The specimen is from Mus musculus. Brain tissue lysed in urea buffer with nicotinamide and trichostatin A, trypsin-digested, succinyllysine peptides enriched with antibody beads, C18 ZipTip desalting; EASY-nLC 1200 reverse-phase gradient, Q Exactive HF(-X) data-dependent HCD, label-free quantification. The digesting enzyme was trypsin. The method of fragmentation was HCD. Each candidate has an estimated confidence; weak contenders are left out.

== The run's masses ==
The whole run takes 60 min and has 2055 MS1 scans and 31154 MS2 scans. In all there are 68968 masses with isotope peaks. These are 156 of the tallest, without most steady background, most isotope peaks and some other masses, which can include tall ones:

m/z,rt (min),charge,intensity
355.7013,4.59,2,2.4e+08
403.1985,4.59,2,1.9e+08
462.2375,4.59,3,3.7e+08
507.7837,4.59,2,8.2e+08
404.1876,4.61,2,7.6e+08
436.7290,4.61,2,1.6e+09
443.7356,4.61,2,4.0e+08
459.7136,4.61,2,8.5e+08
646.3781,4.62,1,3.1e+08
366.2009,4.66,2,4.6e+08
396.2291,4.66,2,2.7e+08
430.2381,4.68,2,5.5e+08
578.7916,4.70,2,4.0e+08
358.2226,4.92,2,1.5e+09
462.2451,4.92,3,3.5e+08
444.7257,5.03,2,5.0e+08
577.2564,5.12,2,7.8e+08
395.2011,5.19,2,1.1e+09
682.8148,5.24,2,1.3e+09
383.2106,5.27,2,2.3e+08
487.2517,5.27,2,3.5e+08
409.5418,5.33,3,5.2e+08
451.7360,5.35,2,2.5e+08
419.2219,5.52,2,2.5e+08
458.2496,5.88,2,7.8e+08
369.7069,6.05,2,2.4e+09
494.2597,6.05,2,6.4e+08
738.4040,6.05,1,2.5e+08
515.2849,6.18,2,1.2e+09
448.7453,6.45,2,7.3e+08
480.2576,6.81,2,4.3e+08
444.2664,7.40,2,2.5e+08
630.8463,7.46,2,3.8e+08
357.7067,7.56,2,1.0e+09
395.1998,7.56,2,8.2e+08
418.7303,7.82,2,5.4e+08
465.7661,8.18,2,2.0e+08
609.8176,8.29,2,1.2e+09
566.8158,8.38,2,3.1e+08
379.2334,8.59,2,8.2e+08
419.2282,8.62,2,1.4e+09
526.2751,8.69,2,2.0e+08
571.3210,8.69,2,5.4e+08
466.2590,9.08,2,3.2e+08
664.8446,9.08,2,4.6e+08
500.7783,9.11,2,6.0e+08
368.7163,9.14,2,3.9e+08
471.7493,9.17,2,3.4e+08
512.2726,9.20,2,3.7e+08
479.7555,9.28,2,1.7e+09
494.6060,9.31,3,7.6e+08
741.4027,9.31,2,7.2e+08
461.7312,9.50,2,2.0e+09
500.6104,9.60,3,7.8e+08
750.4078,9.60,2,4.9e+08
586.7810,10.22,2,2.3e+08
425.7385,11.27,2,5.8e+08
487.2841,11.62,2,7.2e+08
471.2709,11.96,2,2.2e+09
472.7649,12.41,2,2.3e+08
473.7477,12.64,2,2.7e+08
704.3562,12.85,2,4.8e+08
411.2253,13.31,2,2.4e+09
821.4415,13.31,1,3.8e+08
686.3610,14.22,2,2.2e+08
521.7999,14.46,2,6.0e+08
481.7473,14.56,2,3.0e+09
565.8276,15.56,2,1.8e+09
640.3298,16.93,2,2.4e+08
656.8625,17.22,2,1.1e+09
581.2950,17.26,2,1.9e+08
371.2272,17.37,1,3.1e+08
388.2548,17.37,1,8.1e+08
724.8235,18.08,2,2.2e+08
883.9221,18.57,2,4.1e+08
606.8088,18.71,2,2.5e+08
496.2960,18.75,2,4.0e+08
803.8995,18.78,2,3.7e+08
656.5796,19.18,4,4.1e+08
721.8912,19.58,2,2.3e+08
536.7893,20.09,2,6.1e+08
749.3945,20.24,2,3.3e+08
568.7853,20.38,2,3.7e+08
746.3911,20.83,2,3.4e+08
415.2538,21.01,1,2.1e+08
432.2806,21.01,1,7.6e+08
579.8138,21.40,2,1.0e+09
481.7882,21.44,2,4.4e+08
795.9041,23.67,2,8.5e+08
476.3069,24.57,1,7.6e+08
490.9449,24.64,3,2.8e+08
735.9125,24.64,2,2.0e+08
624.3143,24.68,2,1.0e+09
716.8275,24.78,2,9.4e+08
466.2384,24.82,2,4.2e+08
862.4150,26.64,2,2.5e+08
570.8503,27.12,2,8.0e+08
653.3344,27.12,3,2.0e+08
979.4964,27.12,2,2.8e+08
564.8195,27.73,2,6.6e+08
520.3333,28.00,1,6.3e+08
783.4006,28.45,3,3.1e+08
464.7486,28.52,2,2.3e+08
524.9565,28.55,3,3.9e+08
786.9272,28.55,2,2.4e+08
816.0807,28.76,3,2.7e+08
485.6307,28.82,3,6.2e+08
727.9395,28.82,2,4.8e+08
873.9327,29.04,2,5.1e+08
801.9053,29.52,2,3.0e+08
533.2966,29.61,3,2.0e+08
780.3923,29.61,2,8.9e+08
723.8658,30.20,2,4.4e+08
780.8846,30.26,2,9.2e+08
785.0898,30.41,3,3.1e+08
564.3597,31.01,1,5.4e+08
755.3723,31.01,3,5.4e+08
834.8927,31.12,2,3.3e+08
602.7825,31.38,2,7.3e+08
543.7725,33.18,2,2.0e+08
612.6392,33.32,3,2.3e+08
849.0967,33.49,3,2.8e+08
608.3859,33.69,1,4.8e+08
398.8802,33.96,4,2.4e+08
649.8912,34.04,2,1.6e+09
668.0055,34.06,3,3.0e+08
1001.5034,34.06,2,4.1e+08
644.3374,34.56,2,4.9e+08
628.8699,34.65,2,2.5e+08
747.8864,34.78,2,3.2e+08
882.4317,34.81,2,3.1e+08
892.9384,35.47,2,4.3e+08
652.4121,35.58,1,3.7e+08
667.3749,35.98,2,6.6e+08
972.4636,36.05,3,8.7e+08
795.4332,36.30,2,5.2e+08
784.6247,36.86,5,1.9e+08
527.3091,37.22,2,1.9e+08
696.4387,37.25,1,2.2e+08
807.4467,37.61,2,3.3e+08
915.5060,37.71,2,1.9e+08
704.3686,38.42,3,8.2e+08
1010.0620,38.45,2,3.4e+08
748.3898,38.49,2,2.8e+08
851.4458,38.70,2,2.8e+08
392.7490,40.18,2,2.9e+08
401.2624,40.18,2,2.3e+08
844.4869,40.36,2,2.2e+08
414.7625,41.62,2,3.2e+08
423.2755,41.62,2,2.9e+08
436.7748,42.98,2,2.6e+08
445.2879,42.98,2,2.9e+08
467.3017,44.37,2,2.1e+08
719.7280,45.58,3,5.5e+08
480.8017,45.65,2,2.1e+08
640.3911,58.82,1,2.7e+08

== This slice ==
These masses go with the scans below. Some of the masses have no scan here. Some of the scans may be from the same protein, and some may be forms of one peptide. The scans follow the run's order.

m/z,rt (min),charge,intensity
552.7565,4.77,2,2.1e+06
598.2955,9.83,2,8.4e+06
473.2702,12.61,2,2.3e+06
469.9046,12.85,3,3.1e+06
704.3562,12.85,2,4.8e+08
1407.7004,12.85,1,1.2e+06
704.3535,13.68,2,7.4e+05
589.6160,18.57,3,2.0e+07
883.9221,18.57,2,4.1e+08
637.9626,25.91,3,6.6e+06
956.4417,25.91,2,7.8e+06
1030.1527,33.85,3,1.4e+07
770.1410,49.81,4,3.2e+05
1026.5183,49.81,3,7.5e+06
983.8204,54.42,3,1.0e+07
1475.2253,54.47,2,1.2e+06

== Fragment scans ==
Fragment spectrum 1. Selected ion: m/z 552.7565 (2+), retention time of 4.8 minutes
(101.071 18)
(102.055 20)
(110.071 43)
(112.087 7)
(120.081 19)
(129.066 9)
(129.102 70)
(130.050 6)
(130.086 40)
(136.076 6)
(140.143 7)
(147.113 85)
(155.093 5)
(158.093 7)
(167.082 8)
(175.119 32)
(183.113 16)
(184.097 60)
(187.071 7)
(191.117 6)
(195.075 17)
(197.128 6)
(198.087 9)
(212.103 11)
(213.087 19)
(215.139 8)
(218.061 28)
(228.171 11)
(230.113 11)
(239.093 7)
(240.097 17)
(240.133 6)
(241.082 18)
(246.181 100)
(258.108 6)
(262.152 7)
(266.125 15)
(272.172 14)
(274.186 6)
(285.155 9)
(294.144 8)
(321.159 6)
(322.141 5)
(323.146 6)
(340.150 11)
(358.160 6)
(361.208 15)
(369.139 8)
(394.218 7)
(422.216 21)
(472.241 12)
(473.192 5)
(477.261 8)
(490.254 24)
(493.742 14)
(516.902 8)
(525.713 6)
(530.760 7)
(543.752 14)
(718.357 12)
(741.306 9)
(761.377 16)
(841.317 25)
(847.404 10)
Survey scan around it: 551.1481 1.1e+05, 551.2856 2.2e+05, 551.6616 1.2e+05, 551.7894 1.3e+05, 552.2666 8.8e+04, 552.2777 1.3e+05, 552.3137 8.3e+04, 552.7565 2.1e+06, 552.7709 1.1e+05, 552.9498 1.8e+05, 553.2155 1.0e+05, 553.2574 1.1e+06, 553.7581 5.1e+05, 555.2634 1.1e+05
Leading candidate: QEEK[Succinyl]EDVK
Assignment confidence: highly likely, 90%
Peak labels:
- a1, 101.07
- immonium E, 102.06
- y1-H2O, 129.10
- y1-NH3, 130.09
- y1, 147.11
- y2-H2O, 228.17
- a2, 230.11
- b2-H2O, 240.10
- b2-NH3, 241.08
- y2, 246.18
- b2, 258.11
- y3, 361.21
- b3-H2O, 369.14
- y4-H2O, 472.24
- y4, 490.25
- prec-H2O++, 543.75
- y5, 718.36
- b6-H2O, 841.32
- y6, 847.40

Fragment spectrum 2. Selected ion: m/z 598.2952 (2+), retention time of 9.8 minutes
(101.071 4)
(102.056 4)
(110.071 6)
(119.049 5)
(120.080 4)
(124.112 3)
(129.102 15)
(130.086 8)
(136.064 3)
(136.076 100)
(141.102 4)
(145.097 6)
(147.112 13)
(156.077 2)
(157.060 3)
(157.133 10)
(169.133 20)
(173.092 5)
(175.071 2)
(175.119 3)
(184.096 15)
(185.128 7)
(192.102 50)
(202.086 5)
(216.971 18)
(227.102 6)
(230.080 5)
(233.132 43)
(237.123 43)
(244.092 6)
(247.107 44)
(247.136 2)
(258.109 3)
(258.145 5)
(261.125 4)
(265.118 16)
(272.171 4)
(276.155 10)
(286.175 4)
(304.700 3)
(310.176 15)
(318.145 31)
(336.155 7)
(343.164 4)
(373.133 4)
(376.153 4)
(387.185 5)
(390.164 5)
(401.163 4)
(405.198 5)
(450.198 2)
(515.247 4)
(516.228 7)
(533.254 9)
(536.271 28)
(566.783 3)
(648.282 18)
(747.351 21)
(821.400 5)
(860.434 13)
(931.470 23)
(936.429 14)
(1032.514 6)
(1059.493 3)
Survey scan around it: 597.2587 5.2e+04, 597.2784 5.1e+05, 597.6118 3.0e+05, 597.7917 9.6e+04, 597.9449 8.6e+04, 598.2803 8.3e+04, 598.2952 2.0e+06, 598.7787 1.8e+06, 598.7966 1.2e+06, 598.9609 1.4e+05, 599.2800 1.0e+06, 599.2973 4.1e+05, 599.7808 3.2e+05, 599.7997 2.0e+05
Leading candidate: YTALVDQEEK
Assignment confidence: almost certain, 99%
Peak labels:
- immonium Q, 101.07
- immonium E, 102.06
- y1-H2O, 129.10
- y1-NH3, 130.09
- immonium Y, 136.08
- int(TA-CO), 145.10
- y1, 147.11
- int(AL-CO), 157.13
- int(TA), 173.09
- int(AL), 185.13
- a2, 237.12
- int(DQ), 244.09
- b2-H2O, 247.11
- int(QE), 258.11
- y2-H2O, 258.15
- b2, 265.12
- y2, 276.16
- int(TAL), 286.18
- b3-H2O, 318.15
- b3, 336.16
- int(DQE), 373.13
- y3-H2O, 387.19
- y3, 405.20
- y4-H2O, 515.25
- y4-NH3, 516.23
- y4, 533.25
- y5, 648.28
- y6, 747.35
- y7, 860.43
- y8, 931.47
- y9, 1032.51

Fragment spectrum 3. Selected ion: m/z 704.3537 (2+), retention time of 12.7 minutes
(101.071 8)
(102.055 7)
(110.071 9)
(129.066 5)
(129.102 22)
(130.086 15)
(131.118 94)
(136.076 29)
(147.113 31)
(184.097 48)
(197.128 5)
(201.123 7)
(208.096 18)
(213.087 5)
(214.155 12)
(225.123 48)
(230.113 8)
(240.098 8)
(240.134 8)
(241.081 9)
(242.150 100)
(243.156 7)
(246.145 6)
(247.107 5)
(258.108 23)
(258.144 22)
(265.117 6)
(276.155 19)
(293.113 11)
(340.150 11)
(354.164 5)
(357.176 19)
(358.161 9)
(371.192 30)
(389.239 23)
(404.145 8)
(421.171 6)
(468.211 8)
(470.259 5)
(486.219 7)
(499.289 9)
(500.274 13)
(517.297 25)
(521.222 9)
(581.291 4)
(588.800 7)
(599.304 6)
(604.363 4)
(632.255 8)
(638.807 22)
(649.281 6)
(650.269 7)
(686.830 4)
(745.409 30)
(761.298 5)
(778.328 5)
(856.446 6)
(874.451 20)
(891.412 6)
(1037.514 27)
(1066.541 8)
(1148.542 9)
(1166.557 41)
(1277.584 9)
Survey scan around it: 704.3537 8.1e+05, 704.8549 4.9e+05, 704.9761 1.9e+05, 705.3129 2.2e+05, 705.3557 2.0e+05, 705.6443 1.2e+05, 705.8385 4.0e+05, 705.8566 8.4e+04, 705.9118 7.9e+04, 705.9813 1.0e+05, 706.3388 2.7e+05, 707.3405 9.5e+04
Leading candidate: IQEYEK[Succinyl]QLEK
Assignment confidence: almost certain, 99%
Peak labels:
- immonium Q, 101.07
- immonium E, 102.06
- y1-H2O, 129.10
- y1-NH3, 130.09
- immonium Y, 136.08
- y1, 147.11
- a2, 214.16
- b2-NH3, 225.12
- int(QE-CO), 230.11
- int(QE-H2O), 240.10
- b2, 242.15
- int(QE), 258.11
- y2-H2O, 258.14
- int(EY-CO), 265.12
- y2, 276.16
- int(EY), 293.11
- int(EK[Succinyl]-H2O), 340.15
- b3-NH3, 354.16
- int(K[Succinyl]Q), 357.18
- int(EK[Succinyl]), 358.16
- b3, 371.19
- y3, 389.24
- int(QEY), 421.17
- int(EK[Succinyl]Q-H2O), 468.21
- int(K[Succinyl]QL), 470.26
- int(EK[Succinyl]Q), 486.22
- y4-H2O, 499.29
- y4-NH3, 500.27
- y4, 517.30
- int(YEK[Succinyl]), 521.22
- int(EK[Succinyl]QL), 599.30
- y9-H2O++, 638.81
- int(YEK[Succinyl]Q), 649.28
- int(EYEK[Succinyl]), 650.27
- y5, 745.41
- y6-H2O, 856.45
- y6, 874.45
- b6, 891.41
- y7, 1037.51
- y8-H2O, 1148.54
- y8, 1166.56
- y9-NH3, 1277.58

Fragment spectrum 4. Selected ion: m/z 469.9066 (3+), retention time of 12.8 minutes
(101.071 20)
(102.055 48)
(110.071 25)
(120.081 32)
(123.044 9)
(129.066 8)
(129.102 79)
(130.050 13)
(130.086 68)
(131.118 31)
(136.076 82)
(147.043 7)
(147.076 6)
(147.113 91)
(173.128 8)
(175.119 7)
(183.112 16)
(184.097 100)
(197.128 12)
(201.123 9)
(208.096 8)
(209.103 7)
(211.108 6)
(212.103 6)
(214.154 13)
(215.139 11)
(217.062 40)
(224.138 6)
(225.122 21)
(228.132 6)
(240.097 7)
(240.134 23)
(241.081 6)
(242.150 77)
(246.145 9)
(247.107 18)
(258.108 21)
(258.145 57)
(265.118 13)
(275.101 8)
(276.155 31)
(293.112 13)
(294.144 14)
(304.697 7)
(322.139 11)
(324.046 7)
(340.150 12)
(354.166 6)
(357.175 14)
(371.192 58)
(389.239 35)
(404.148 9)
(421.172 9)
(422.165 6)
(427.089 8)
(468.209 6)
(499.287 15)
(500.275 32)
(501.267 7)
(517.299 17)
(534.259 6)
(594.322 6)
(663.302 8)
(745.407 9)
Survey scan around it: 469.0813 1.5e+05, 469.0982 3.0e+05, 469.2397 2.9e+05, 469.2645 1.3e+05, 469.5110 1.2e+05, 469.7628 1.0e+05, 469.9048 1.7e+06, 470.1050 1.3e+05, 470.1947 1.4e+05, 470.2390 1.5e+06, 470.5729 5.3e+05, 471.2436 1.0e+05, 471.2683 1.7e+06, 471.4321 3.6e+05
The same neutral mass as scan 3, at another charge and at about the same time. Recurring here: scan 3's b2, b3, y1, y2, y3, y4 and y5.
Leading candidate: IQEYEK[Succinyl]QLEK
Assignment confidence: almost certain, 99%
Peak labels:
- immonium Q, 101.07
- immonium E, 102.06
- y1-H2O, 129.10
- y1-NH3, 130.09
- immonium Y, 136.08
- y1, 147.11
- a2, 214.15
- b2-H2O, 224.14
- b2-NH3, 225.12
- int(QE-H2O), 240.10
- b2, 242.15
- int(QE), 258.11
- y2-H2O, 258.15
- int(EY-CO), 265.12
- int(EY-H2O), 275.10
- y2, 276.16
- int(EY), 293.11
- b3-NH3, 354.17
- int(K[Succinyl]Q), 357.18
- b3, 371.19
- y3, 389.24
- int(QEY), 421.17
- y4-H2O, 499.29
- y4-NH3, 500.28
- y4, 517.30
- b4, 534.26
- b5, 663.30
- y5, 745.41

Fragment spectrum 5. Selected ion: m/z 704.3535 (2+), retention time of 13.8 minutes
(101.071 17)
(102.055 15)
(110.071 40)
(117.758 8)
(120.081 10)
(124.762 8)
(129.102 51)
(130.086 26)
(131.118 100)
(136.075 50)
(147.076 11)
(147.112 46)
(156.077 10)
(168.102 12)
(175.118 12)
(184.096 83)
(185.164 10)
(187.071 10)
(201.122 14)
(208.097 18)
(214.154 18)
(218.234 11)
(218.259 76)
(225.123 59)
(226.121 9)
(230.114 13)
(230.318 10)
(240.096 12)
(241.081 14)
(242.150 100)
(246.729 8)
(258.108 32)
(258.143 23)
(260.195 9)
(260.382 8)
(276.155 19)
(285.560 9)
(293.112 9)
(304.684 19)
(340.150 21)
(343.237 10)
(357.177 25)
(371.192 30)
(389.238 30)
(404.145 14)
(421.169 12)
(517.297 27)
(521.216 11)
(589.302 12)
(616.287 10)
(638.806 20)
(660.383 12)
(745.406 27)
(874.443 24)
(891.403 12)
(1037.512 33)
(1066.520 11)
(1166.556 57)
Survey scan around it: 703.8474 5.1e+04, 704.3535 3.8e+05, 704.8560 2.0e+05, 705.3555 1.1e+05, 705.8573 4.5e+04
The same precursor as scan 3. Shared peaks include that scan's y1, y2, y3, y4, y5, y6, y7 and y8.
Leading candidate: IQEYEK[Succinyl]QLEK
Assignment confidence: almost certain, 99%
Peak labels:
- immonium Q, 101.07
- immonium E, 102.06
- y1-H2O, 129.10
- y1-NH3, 130.09
- immonium Y, 136.08
- y1, 147.11
- a2, 214.15
- b2-NH3, 225.12
- int(QE-CO), 230.11
- int(QE-H2O), 240.10
- b2, 242.15
- int(QE), 258.11
- y2-H2O, 258.14
- y2, 276.16
- int(EY), 293.11
- int(K[Succinyl]Q), 357.18
- b3, 371.19
- y3, 389.24
- int(QEY), 421.17
- y4, 517.30
- y9-H2O++, 638.81
- y5, 745.41
- y6, 874.44
- b6, 891.40
- y7, 1037.51
- y8, 1166.56

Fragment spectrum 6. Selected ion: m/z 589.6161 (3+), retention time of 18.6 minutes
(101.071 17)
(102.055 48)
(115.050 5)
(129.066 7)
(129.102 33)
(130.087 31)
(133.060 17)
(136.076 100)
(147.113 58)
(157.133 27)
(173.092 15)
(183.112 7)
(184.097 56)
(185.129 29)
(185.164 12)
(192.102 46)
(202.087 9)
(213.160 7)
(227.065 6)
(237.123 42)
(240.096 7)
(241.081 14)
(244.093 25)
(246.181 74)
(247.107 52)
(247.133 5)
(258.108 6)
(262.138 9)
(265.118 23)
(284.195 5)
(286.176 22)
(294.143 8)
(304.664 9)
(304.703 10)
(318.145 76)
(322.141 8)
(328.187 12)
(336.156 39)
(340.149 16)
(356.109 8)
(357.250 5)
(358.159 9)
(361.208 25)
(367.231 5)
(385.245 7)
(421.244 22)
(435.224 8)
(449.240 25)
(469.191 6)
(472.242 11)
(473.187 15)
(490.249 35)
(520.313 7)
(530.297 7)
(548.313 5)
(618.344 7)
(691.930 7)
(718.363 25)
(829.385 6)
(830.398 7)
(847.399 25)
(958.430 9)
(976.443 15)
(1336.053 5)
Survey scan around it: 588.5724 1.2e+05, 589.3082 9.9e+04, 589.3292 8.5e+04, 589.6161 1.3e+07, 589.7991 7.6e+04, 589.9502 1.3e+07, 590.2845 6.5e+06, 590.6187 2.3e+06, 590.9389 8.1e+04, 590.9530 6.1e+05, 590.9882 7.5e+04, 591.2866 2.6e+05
Against scan 1, the neutral mass is about 662.33 Da heavier. Recurring here: that scan's y1, y2, y3, y4, y5 and y6.
Leading candidate: YTALVDQEEK[Succinyl]EDVK
Assignment confidence: almost certain, 99%
Peak labels:
- immonium Q, 101.07
- immonium E, 102.06
- y1-H2O, 129.10
- y1-NH3, 130.09
- immonium Y, 136.08
- y1, 147.11
- int(AL-CO), 157.13
- int(TA), 173.09
- int(AL), 185.13
- int(LV-CO), 185.16
- int(LV), 213.16
- a2, 237.12
- int(QE-H2O), 240.10
- int(DQ), 244.09
- y2, 246.18
- b2-H2O, 247.11
- int(QE), 258.11
- b2, 265.12
- int(ALV), 284.20
- int(TAL), 286.18
- b3-H2O, 318.15
- int(LVD), 328.19
- b3, 336.16
- int(EK[Succinyl]-H2O), 340.15
- int(EK[Succinyl]), 358.16
- y3, 361.21
- int(TALV), 385.25
- a4, 421.24
- b4, 449.24
- y4-H2O, 472.24
- int(K[Succinyl]ED), 473.19
- y4, 490.25
- a5, 520.31
- b5-H2O, 530.30
- b5, 548.31
- y5, 718.36
- y6-H2O, 829.39
- y6, 847.40
- y7-H2O, 958.43
- y7, 976.44

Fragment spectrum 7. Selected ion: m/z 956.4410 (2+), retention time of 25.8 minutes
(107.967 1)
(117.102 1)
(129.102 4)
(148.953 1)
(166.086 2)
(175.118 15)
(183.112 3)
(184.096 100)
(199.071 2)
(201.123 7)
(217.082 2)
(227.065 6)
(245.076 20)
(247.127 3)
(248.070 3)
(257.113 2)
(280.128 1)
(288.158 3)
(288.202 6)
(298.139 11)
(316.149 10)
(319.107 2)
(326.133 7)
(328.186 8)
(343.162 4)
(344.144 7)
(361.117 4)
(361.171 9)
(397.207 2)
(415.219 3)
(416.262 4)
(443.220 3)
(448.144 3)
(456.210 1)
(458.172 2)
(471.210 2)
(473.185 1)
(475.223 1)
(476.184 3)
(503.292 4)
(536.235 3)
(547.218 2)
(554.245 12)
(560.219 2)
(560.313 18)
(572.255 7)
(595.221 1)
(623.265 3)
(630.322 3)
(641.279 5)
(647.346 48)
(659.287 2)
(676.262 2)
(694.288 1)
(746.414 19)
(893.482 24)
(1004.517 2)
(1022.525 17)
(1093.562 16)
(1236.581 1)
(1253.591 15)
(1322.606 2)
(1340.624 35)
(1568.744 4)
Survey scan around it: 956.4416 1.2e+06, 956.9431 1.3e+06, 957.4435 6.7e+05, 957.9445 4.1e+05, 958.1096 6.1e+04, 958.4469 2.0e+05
Leading candidate: EDVK[Succinyl]SC[Carbamidomethyl]AEFVSGSQLR
Assignment confidence: almost certain, 99%
Peak labels:
- y1, 175.12
- a2, 217.08
- b2-H2O, 227.07
- b2, 245.08
- int(SC[Carbamidomethyl]), 248.07
- y2, 288.20
- a3, 316.15
- int(SC[Carbamidomethyl]A), 319.11
- b3-H2O, 326.13
- int(VK[Succinyl]), 328.19
- b3, 344.14
- int(C[Carbamidomethyl]AE), 361.12
- int(VK[Succinyl]S-H2O), 397.21
- int(VK[Succinyl]S), 415.22
- y3, 416.26
- int(K[Succinyl]SC[Carbamidomethyl]-H2O), 458.17
- int(K[Succinyl]SC[Carbamidomethyl]), 476.18
- y4, 503.29
- int(K[Succinyl]SC[Carbamidomethyl]A), 547.22
- b4-H2O, 554.25
- y5, 560.31
- b4, 572.26
- y6-NH3, 630.32
- b5-H2O, 641.28
- y6, 647.35
- b5, 659.29
- y7, 746.41
- y8, 893.48
- y9-H2O, 1004.52
- y9, 1022.53
- y10, 1093.56
- y11, 1253.59
- y12-H2O, 1322.61
- y12, 1340.62
- y13, 1568.74

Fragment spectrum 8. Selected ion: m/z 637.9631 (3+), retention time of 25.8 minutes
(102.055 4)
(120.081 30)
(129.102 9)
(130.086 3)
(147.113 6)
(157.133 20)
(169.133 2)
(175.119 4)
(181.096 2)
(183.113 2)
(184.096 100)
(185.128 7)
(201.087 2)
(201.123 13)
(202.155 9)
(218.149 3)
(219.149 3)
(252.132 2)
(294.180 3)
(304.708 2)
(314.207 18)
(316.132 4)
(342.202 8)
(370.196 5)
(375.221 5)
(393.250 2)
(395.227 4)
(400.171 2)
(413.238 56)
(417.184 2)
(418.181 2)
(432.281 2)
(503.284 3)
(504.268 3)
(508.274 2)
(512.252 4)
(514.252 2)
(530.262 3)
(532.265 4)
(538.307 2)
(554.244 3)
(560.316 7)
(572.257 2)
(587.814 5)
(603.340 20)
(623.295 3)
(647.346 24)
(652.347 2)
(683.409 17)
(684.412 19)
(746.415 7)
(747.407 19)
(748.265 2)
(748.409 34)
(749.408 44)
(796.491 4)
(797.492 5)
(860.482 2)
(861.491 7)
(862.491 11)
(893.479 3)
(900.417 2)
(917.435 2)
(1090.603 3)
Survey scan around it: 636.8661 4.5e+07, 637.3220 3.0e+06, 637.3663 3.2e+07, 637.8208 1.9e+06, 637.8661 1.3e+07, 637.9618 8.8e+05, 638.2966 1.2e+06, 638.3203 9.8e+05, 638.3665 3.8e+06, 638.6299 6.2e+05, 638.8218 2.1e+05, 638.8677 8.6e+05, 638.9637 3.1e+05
Same neutral mass as scan 7, at another charge and at about the same time. Recurring here: that scan's b4, y1, y4, y5, y6, y7 and y8.
Leading candidate: EDVK[Succinyl]SC[Carbamidomethyl]AEFVSGSQLR
Assignment confidence: highly likely, 90%
Peak labels:
- a1, 102.06
- immonium F, 120.08
- y1, 175.12
- y4, 503.28
- b4-H2O, 554.24
- y5, 560.32
- b4, 572.26
- y6, 647.35
- y7, 746.42
- y8, 893.48

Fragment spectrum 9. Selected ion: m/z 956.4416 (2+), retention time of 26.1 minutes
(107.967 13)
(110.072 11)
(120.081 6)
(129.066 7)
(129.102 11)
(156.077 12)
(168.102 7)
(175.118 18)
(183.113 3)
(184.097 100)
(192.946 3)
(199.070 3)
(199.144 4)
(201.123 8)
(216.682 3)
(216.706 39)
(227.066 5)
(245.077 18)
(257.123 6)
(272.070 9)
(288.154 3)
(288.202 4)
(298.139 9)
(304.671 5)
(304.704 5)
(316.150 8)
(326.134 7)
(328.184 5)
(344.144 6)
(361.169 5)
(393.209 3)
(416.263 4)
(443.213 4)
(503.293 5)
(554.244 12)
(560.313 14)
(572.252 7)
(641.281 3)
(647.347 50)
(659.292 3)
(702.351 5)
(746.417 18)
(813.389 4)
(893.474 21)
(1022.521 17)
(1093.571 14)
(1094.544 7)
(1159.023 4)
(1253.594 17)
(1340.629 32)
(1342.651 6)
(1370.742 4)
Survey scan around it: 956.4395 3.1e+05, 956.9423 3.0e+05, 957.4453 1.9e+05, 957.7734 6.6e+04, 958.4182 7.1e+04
The same neutral mass as scan 8, in a different charge state and at about the same time. Shared peaks include scan 8's b4, y1, y4, y5, y6, y7 and y8.
Leading candidate: EDVK[Succinyl]SC[Carbamidomethyl]AEFVSGSQLR
Assignment confidence: almost certain, 99%
Peak labels:
- immonium F, 120.08
- y1, 175.12
- b2-H2O, 227.07
- b2, 245.08
- y2, 288.20
- a3, 316.15
- b3-H2O, 326.13
- int(VK[Succinyl]), 328.18
- b3, 344.14
- y3, 416.26
- int(DVK[Succinyl]), 443.21
- y4, 503.29
- b4-H2O, 554.24
- y5, 560.31
- b4, 572.25
- b5-H2O, 641.28
- y6, 647.35
- b5, 659.29
- y7, 746.42
- y8, 893.47
- y9, 1022.52
- y10, 1093.57
- y11, 1253.59
- y12, 1340.63

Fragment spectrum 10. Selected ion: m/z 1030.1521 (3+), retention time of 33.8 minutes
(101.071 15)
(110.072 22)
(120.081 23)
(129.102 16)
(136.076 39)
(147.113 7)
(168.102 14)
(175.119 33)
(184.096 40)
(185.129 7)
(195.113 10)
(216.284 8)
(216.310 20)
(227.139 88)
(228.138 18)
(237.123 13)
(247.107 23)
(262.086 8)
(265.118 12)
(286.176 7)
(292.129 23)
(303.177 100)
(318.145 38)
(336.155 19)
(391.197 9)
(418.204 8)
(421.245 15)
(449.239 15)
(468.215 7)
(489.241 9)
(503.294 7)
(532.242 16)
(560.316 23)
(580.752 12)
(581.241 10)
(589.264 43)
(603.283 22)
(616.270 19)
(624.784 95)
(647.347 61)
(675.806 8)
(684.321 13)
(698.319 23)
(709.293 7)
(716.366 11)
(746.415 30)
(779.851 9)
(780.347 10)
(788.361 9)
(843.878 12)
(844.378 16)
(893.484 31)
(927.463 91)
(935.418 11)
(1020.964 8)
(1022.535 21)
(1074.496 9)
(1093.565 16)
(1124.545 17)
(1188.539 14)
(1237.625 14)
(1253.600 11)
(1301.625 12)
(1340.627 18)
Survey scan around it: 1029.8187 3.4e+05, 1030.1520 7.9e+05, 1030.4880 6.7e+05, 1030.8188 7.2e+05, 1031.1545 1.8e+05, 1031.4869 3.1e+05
Against scan 9, this peptide measures about 1176.57 Da heavier. Shared peaks include that scan's y5, y6, y7, y8, y9, y10, y11 and y12.
Leading candidate: YTALVDQEEK[Succinyl]EDVKSC[Carbamidomethyl]AEFVSGSQLR
Assignment confidence: about even, 55%
Also possible: YTALVDQEEKEDVK[Succinyl]SC[Carbamidomethyl]AEFVSGSQLR (about even, 40%)
Localization is not certain.
Peak labels for the first candidate:
- immonium Q, 101.07
- immonium F, 120.08
- immonium Y, 136.08
- y1, 175.12
- a2, 237.12
- b2-H2O, 247.11
- b2, 265.12
- int(TAL), 286.18
- b3-H2O, 318.15
- b3, 336.16
- int(FVSG), 391.20
- a4, 421.25
- b4, 449.24
- y4, 503.29
- y5, 560.32
- y6, 647.35
- y7, 746.42
- y8, 893.48
- y9, 1022.54
- y10, 1093.57
- y11, 1253.60
- y12, 1340.63

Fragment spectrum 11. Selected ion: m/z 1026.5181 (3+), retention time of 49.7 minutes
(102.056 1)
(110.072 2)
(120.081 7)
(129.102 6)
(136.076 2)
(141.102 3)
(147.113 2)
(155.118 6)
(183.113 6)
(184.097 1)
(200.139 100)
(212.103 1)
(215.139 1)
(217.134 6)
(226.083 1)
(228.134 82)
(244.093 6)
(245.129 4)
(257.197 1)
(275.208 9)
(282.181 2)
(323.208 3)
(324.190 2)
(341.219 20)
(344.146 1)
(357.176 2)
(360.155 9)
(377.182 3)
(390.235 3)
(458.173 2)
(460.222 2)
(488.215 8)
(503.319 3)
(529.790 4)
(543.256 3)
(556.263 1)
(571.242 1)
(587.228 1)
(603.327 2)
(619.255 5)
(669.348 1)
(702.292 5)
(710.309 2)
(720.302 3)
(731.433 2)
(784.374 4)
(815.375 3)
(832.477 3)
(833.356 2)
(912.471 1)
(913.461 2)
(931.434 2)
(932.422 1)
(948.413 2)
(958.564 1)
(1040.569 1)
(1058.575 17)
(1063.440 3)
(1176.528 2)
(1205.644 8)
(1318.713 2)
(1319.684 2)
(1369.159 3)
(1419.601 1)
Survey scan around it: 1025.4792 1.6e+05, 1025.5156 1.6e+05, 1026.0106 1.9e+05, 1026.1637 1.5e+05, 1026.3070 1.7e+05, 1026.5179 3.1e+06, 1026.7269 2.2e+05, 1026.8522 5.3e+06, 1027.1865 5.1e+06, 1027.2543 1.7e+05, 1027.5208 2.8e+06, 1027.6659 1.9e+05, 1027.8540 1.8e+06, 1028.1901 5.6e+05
Leading candidate: NIIPFDQMTIDDLNEIFPETK[Succinyl]LDKK
Assignment confidence: highly likely, 90%
Peak labels:
- immonium E, 102.06
- immonium F, 120.08
- y1-H2O, 129.10
- y1, 147.11
- a2, 200.14
- int(TI), 215.14
- int(PF-CO), 217.13
- b2, 228.13
- int(DQ), 244.09
- int(PF), 245.13
- y2-H2O, 257.20
- y2, 275.21
- b3-H2O, 323.21
- b3-NH3, 324.19
- b3, 341.22
- int(IDD), 344.15
- int(LNE), 357.18
- int(PFD), 360.16
- y3, 390.24
- int(PFDQ), 488.22
- y4, 503.32
- y8++, 529.79
- int(PETK[Succinyl]), 556.26
- y9++, 603.33
- int(PFDQM), 619.26
- int(PETK[Succinyl]L), 669.35
- int(PFDQMT), 720.30
- y5, 731.43
- int(PETK[Succinyl]LD), 784.37
- y6, 832.48
- y8-H2O, 1040.57
- y8, 1058.58
- y9, 1205.64
- y22++, 1369.16

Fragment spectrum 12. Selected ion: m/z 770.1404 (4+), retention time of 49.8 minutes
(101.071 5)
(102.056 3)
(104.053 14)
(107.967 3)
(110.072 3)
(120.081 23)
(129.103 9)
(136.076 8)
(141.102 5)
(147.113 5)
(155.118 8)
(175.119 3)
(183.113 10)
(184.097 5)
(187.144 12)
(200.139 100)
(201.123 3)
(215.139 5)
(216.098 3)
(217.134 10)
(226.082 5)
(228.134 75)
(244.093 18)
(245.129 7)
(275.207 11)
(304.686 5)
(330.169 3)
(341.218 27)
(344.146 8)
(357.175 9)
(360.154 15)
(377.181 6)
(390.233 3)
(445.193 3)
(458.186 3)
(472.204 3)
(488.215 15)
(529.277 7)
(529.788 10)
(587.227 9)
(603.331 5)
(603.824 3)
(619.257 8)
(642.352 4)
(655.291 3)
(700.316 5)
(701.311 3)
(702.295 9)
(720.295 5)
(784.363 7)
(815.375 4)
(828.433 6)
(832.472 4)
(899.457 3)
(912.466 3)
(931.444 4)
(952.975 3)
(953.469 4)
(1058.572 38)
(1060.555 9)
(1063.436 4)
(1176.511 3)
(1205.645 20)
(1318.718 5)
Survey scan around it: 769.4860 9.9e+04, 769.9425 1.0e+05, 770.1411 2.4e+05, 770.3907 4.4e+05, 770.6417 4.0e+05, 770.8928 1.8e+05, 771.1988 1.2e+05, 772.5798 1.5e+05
Same neutral mass as scan 11, at another charge and at about the same time. Shared peaks include scan 11's y1, y2, y3, y6, y8, y8++, y9 and y9++.
Leading candidate: NIIPFDQMTIDDLNEIFPETK[Succinyl]LDKK
Assignment confidence: highly likely, 90%
Peak labels:
- immonium Q, 101.07
- immonium E, 102.06
- immonium M, 104.05
- immonium F, 120.08
- y1-H2O, 129.10
- y1, 147.11
- int(TI-CO), 187.14
- a2, 200.14
- int(TI), 215.14
- int(DQ-CO), 216.10
- int(PF-CO), 217.13
- b2, 228.13
- int(DQ), 244.09
- int(PF), 245.13
- y2, 275.21
- b3, 341.22
- int(IDD), 344.15
- int(LNE), 357.18
- int(PFD), 360.15
- y3, 390.23
- int(TIDD), 445.19
- int(DDLN), 458.19
- int(DLNE), 472.20
- int(PFDQ), 488.22
- y8++, 529.79
- y9++, 603.33
- int(PFDQM), 619.26
- b7, 828.43
- y6, 832.47
- y15++, 952.98
- y15++ M+1, 953.47
- y8, 1058.57
- y9, 1205.65
- y10, 1318.72

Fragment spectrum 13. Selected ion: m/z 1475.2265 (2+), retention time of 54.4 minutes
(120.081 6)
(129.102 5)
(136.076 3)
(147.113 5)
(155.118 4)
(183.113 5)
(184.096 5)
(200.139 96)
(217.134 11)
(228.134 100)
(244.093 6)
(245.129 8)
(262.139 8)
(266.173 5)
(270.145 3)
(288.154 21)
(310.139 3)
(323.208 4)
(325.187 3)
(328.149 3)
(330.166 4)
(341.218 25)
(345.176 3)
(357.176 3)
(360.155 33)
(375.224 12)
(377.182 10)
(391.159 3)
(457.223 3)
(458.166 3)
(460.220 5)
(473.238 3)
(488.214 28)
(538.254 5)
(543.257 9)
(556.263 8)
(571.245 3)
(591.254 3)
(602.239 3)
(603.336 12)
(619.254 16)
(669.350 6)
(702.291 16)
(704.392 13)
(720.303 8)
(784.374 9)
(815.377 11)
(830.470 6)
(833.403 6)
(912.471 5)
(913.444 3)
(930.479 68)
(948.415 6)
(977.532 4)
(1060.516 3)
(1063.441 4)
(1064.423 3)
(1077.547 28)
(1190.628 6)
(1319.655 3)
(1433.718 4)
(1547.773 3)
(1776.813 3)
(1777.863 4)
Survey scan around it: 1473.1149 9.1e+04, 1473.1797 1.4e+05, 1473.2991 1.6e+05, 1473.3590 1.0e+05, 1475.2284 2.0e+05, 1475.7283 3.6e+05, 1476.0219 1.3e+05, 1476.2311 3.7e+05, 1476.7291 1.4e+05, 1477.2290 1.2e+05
Relative to scan 11, this peptide measures about 128.09 Da lighter. Shared peaks include that scan's b2, b3 and y1. Shifted by that mass: scan 11's y3 to 262.14 (y2 here), y4 to 375.22 (y3 here), y5 to 603.34 (y4 here), y8 to 930.48 (y7 here), y9 to 1077.55 (y8 here).
Leading candidate: NIIPFDQMTIDDLNEIFPETK[Succinyl]LDK
Assignment confidence: almost certain, 99%
Peak labels:
- immonium F, 120.08
- y1-H2O, 129.10
- y1, 147.11
- a2, 200.14
- int(PF-CO), 217.13
- b2, 228.13
- int(DQ), 244.09
- int(PF), 245.13
- y2, 262.14
- int(PET-H2O), 310.14
- b3-H2O, 323.21
- int(PET), 328.15
- int(TK[Succinyl]), 330.17
- b3, 341.22
- int(LNE), 357.18
- int(PFD), 360.16
- y3, 375.22
- int(FDQ), 391.16
- int(IPFD), 473.24
- int(PFDQ), 488.21
- int(PETK[Succinyl]), 556.26
- y4, 603.34
- int(PFDQM), 619.25
- int(PETK[Succinyl]L), 669.35
- int(PFDQMT), 720.30
- int(PETK[Succinyl]LD), 784.37
- y7-H2O, 912.47
- y7-NH3, 913.44
- y7, 930.48
- b9, 1060.52
- y8, 1077.55
- y9, 1190.63
- y11, 1433.72

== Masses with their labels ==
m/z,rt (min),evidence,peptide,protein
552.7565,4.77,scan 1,QEEK[Succinyl]EDVK,Atp5pd
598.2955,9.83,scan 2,YTALVDQEEK,Atp5pd
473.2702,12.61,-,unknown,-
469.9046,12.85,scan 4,IQEYEK[Succinyl]QLEK,Atp5pd
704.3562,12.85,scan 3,IQEYEK[Succinyl]QLEK,Atp5pd
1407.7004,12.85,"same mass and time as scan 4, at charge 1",IQEYEK[Succinyl]QLEK,Atp5pd
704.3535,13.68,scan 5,IQEYEK[Succinyl]QLEK,Atp5pd
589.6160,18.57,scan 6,YTALVDQEEK[Succinyl]EDVK,Atp5pd
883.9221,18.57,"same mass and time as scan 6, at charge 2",YTALVDQEEK[Succinyl]EDVK,Atp5pd
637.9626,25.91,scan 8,EDVK[Succinyl]SC[Carbamidomethyl]AEFVSGSQLR,Atp5pd
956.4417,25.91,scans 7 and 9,EDVK[Succinyl]SC[Carbamidomethyl]AEFVSGSQLR,Atp5pd
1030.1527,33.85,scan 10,YTALVDQEEK[Succinyl]EDVKSC[Carbamidomethyl]AEFVSGSQLR (site uncertain),Atp5pd
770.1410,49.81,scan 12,NIIPFDQMTIDDLNEIFPETK[Succinyl]LDKK,Atp5pd
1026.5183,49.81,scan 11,NIIPFDQMTIDDLNEIFPETK[Succinyl]LDKK,Atp5pd
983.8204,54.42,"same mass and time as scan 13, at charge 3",NIIPFDQMTIDDLNEIFPETK[Succinyl]LDK,Atp5pd
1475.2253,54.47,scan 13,NIIPFDQMTIDDLNEIFPETK[Succinyl]LDK,Atp5pd

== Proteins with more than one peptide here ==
- Scans 1, 2, 3, 4, 5, 6, 7, 8, 9, 10, 11, 12 and 13: 8 peptides of ATP synthase peripheral stalk subunit d, mitochondrial (Atp5pd, Q9DCX2). These scans cover residues 86-121 and 124-148 of its 161 residues.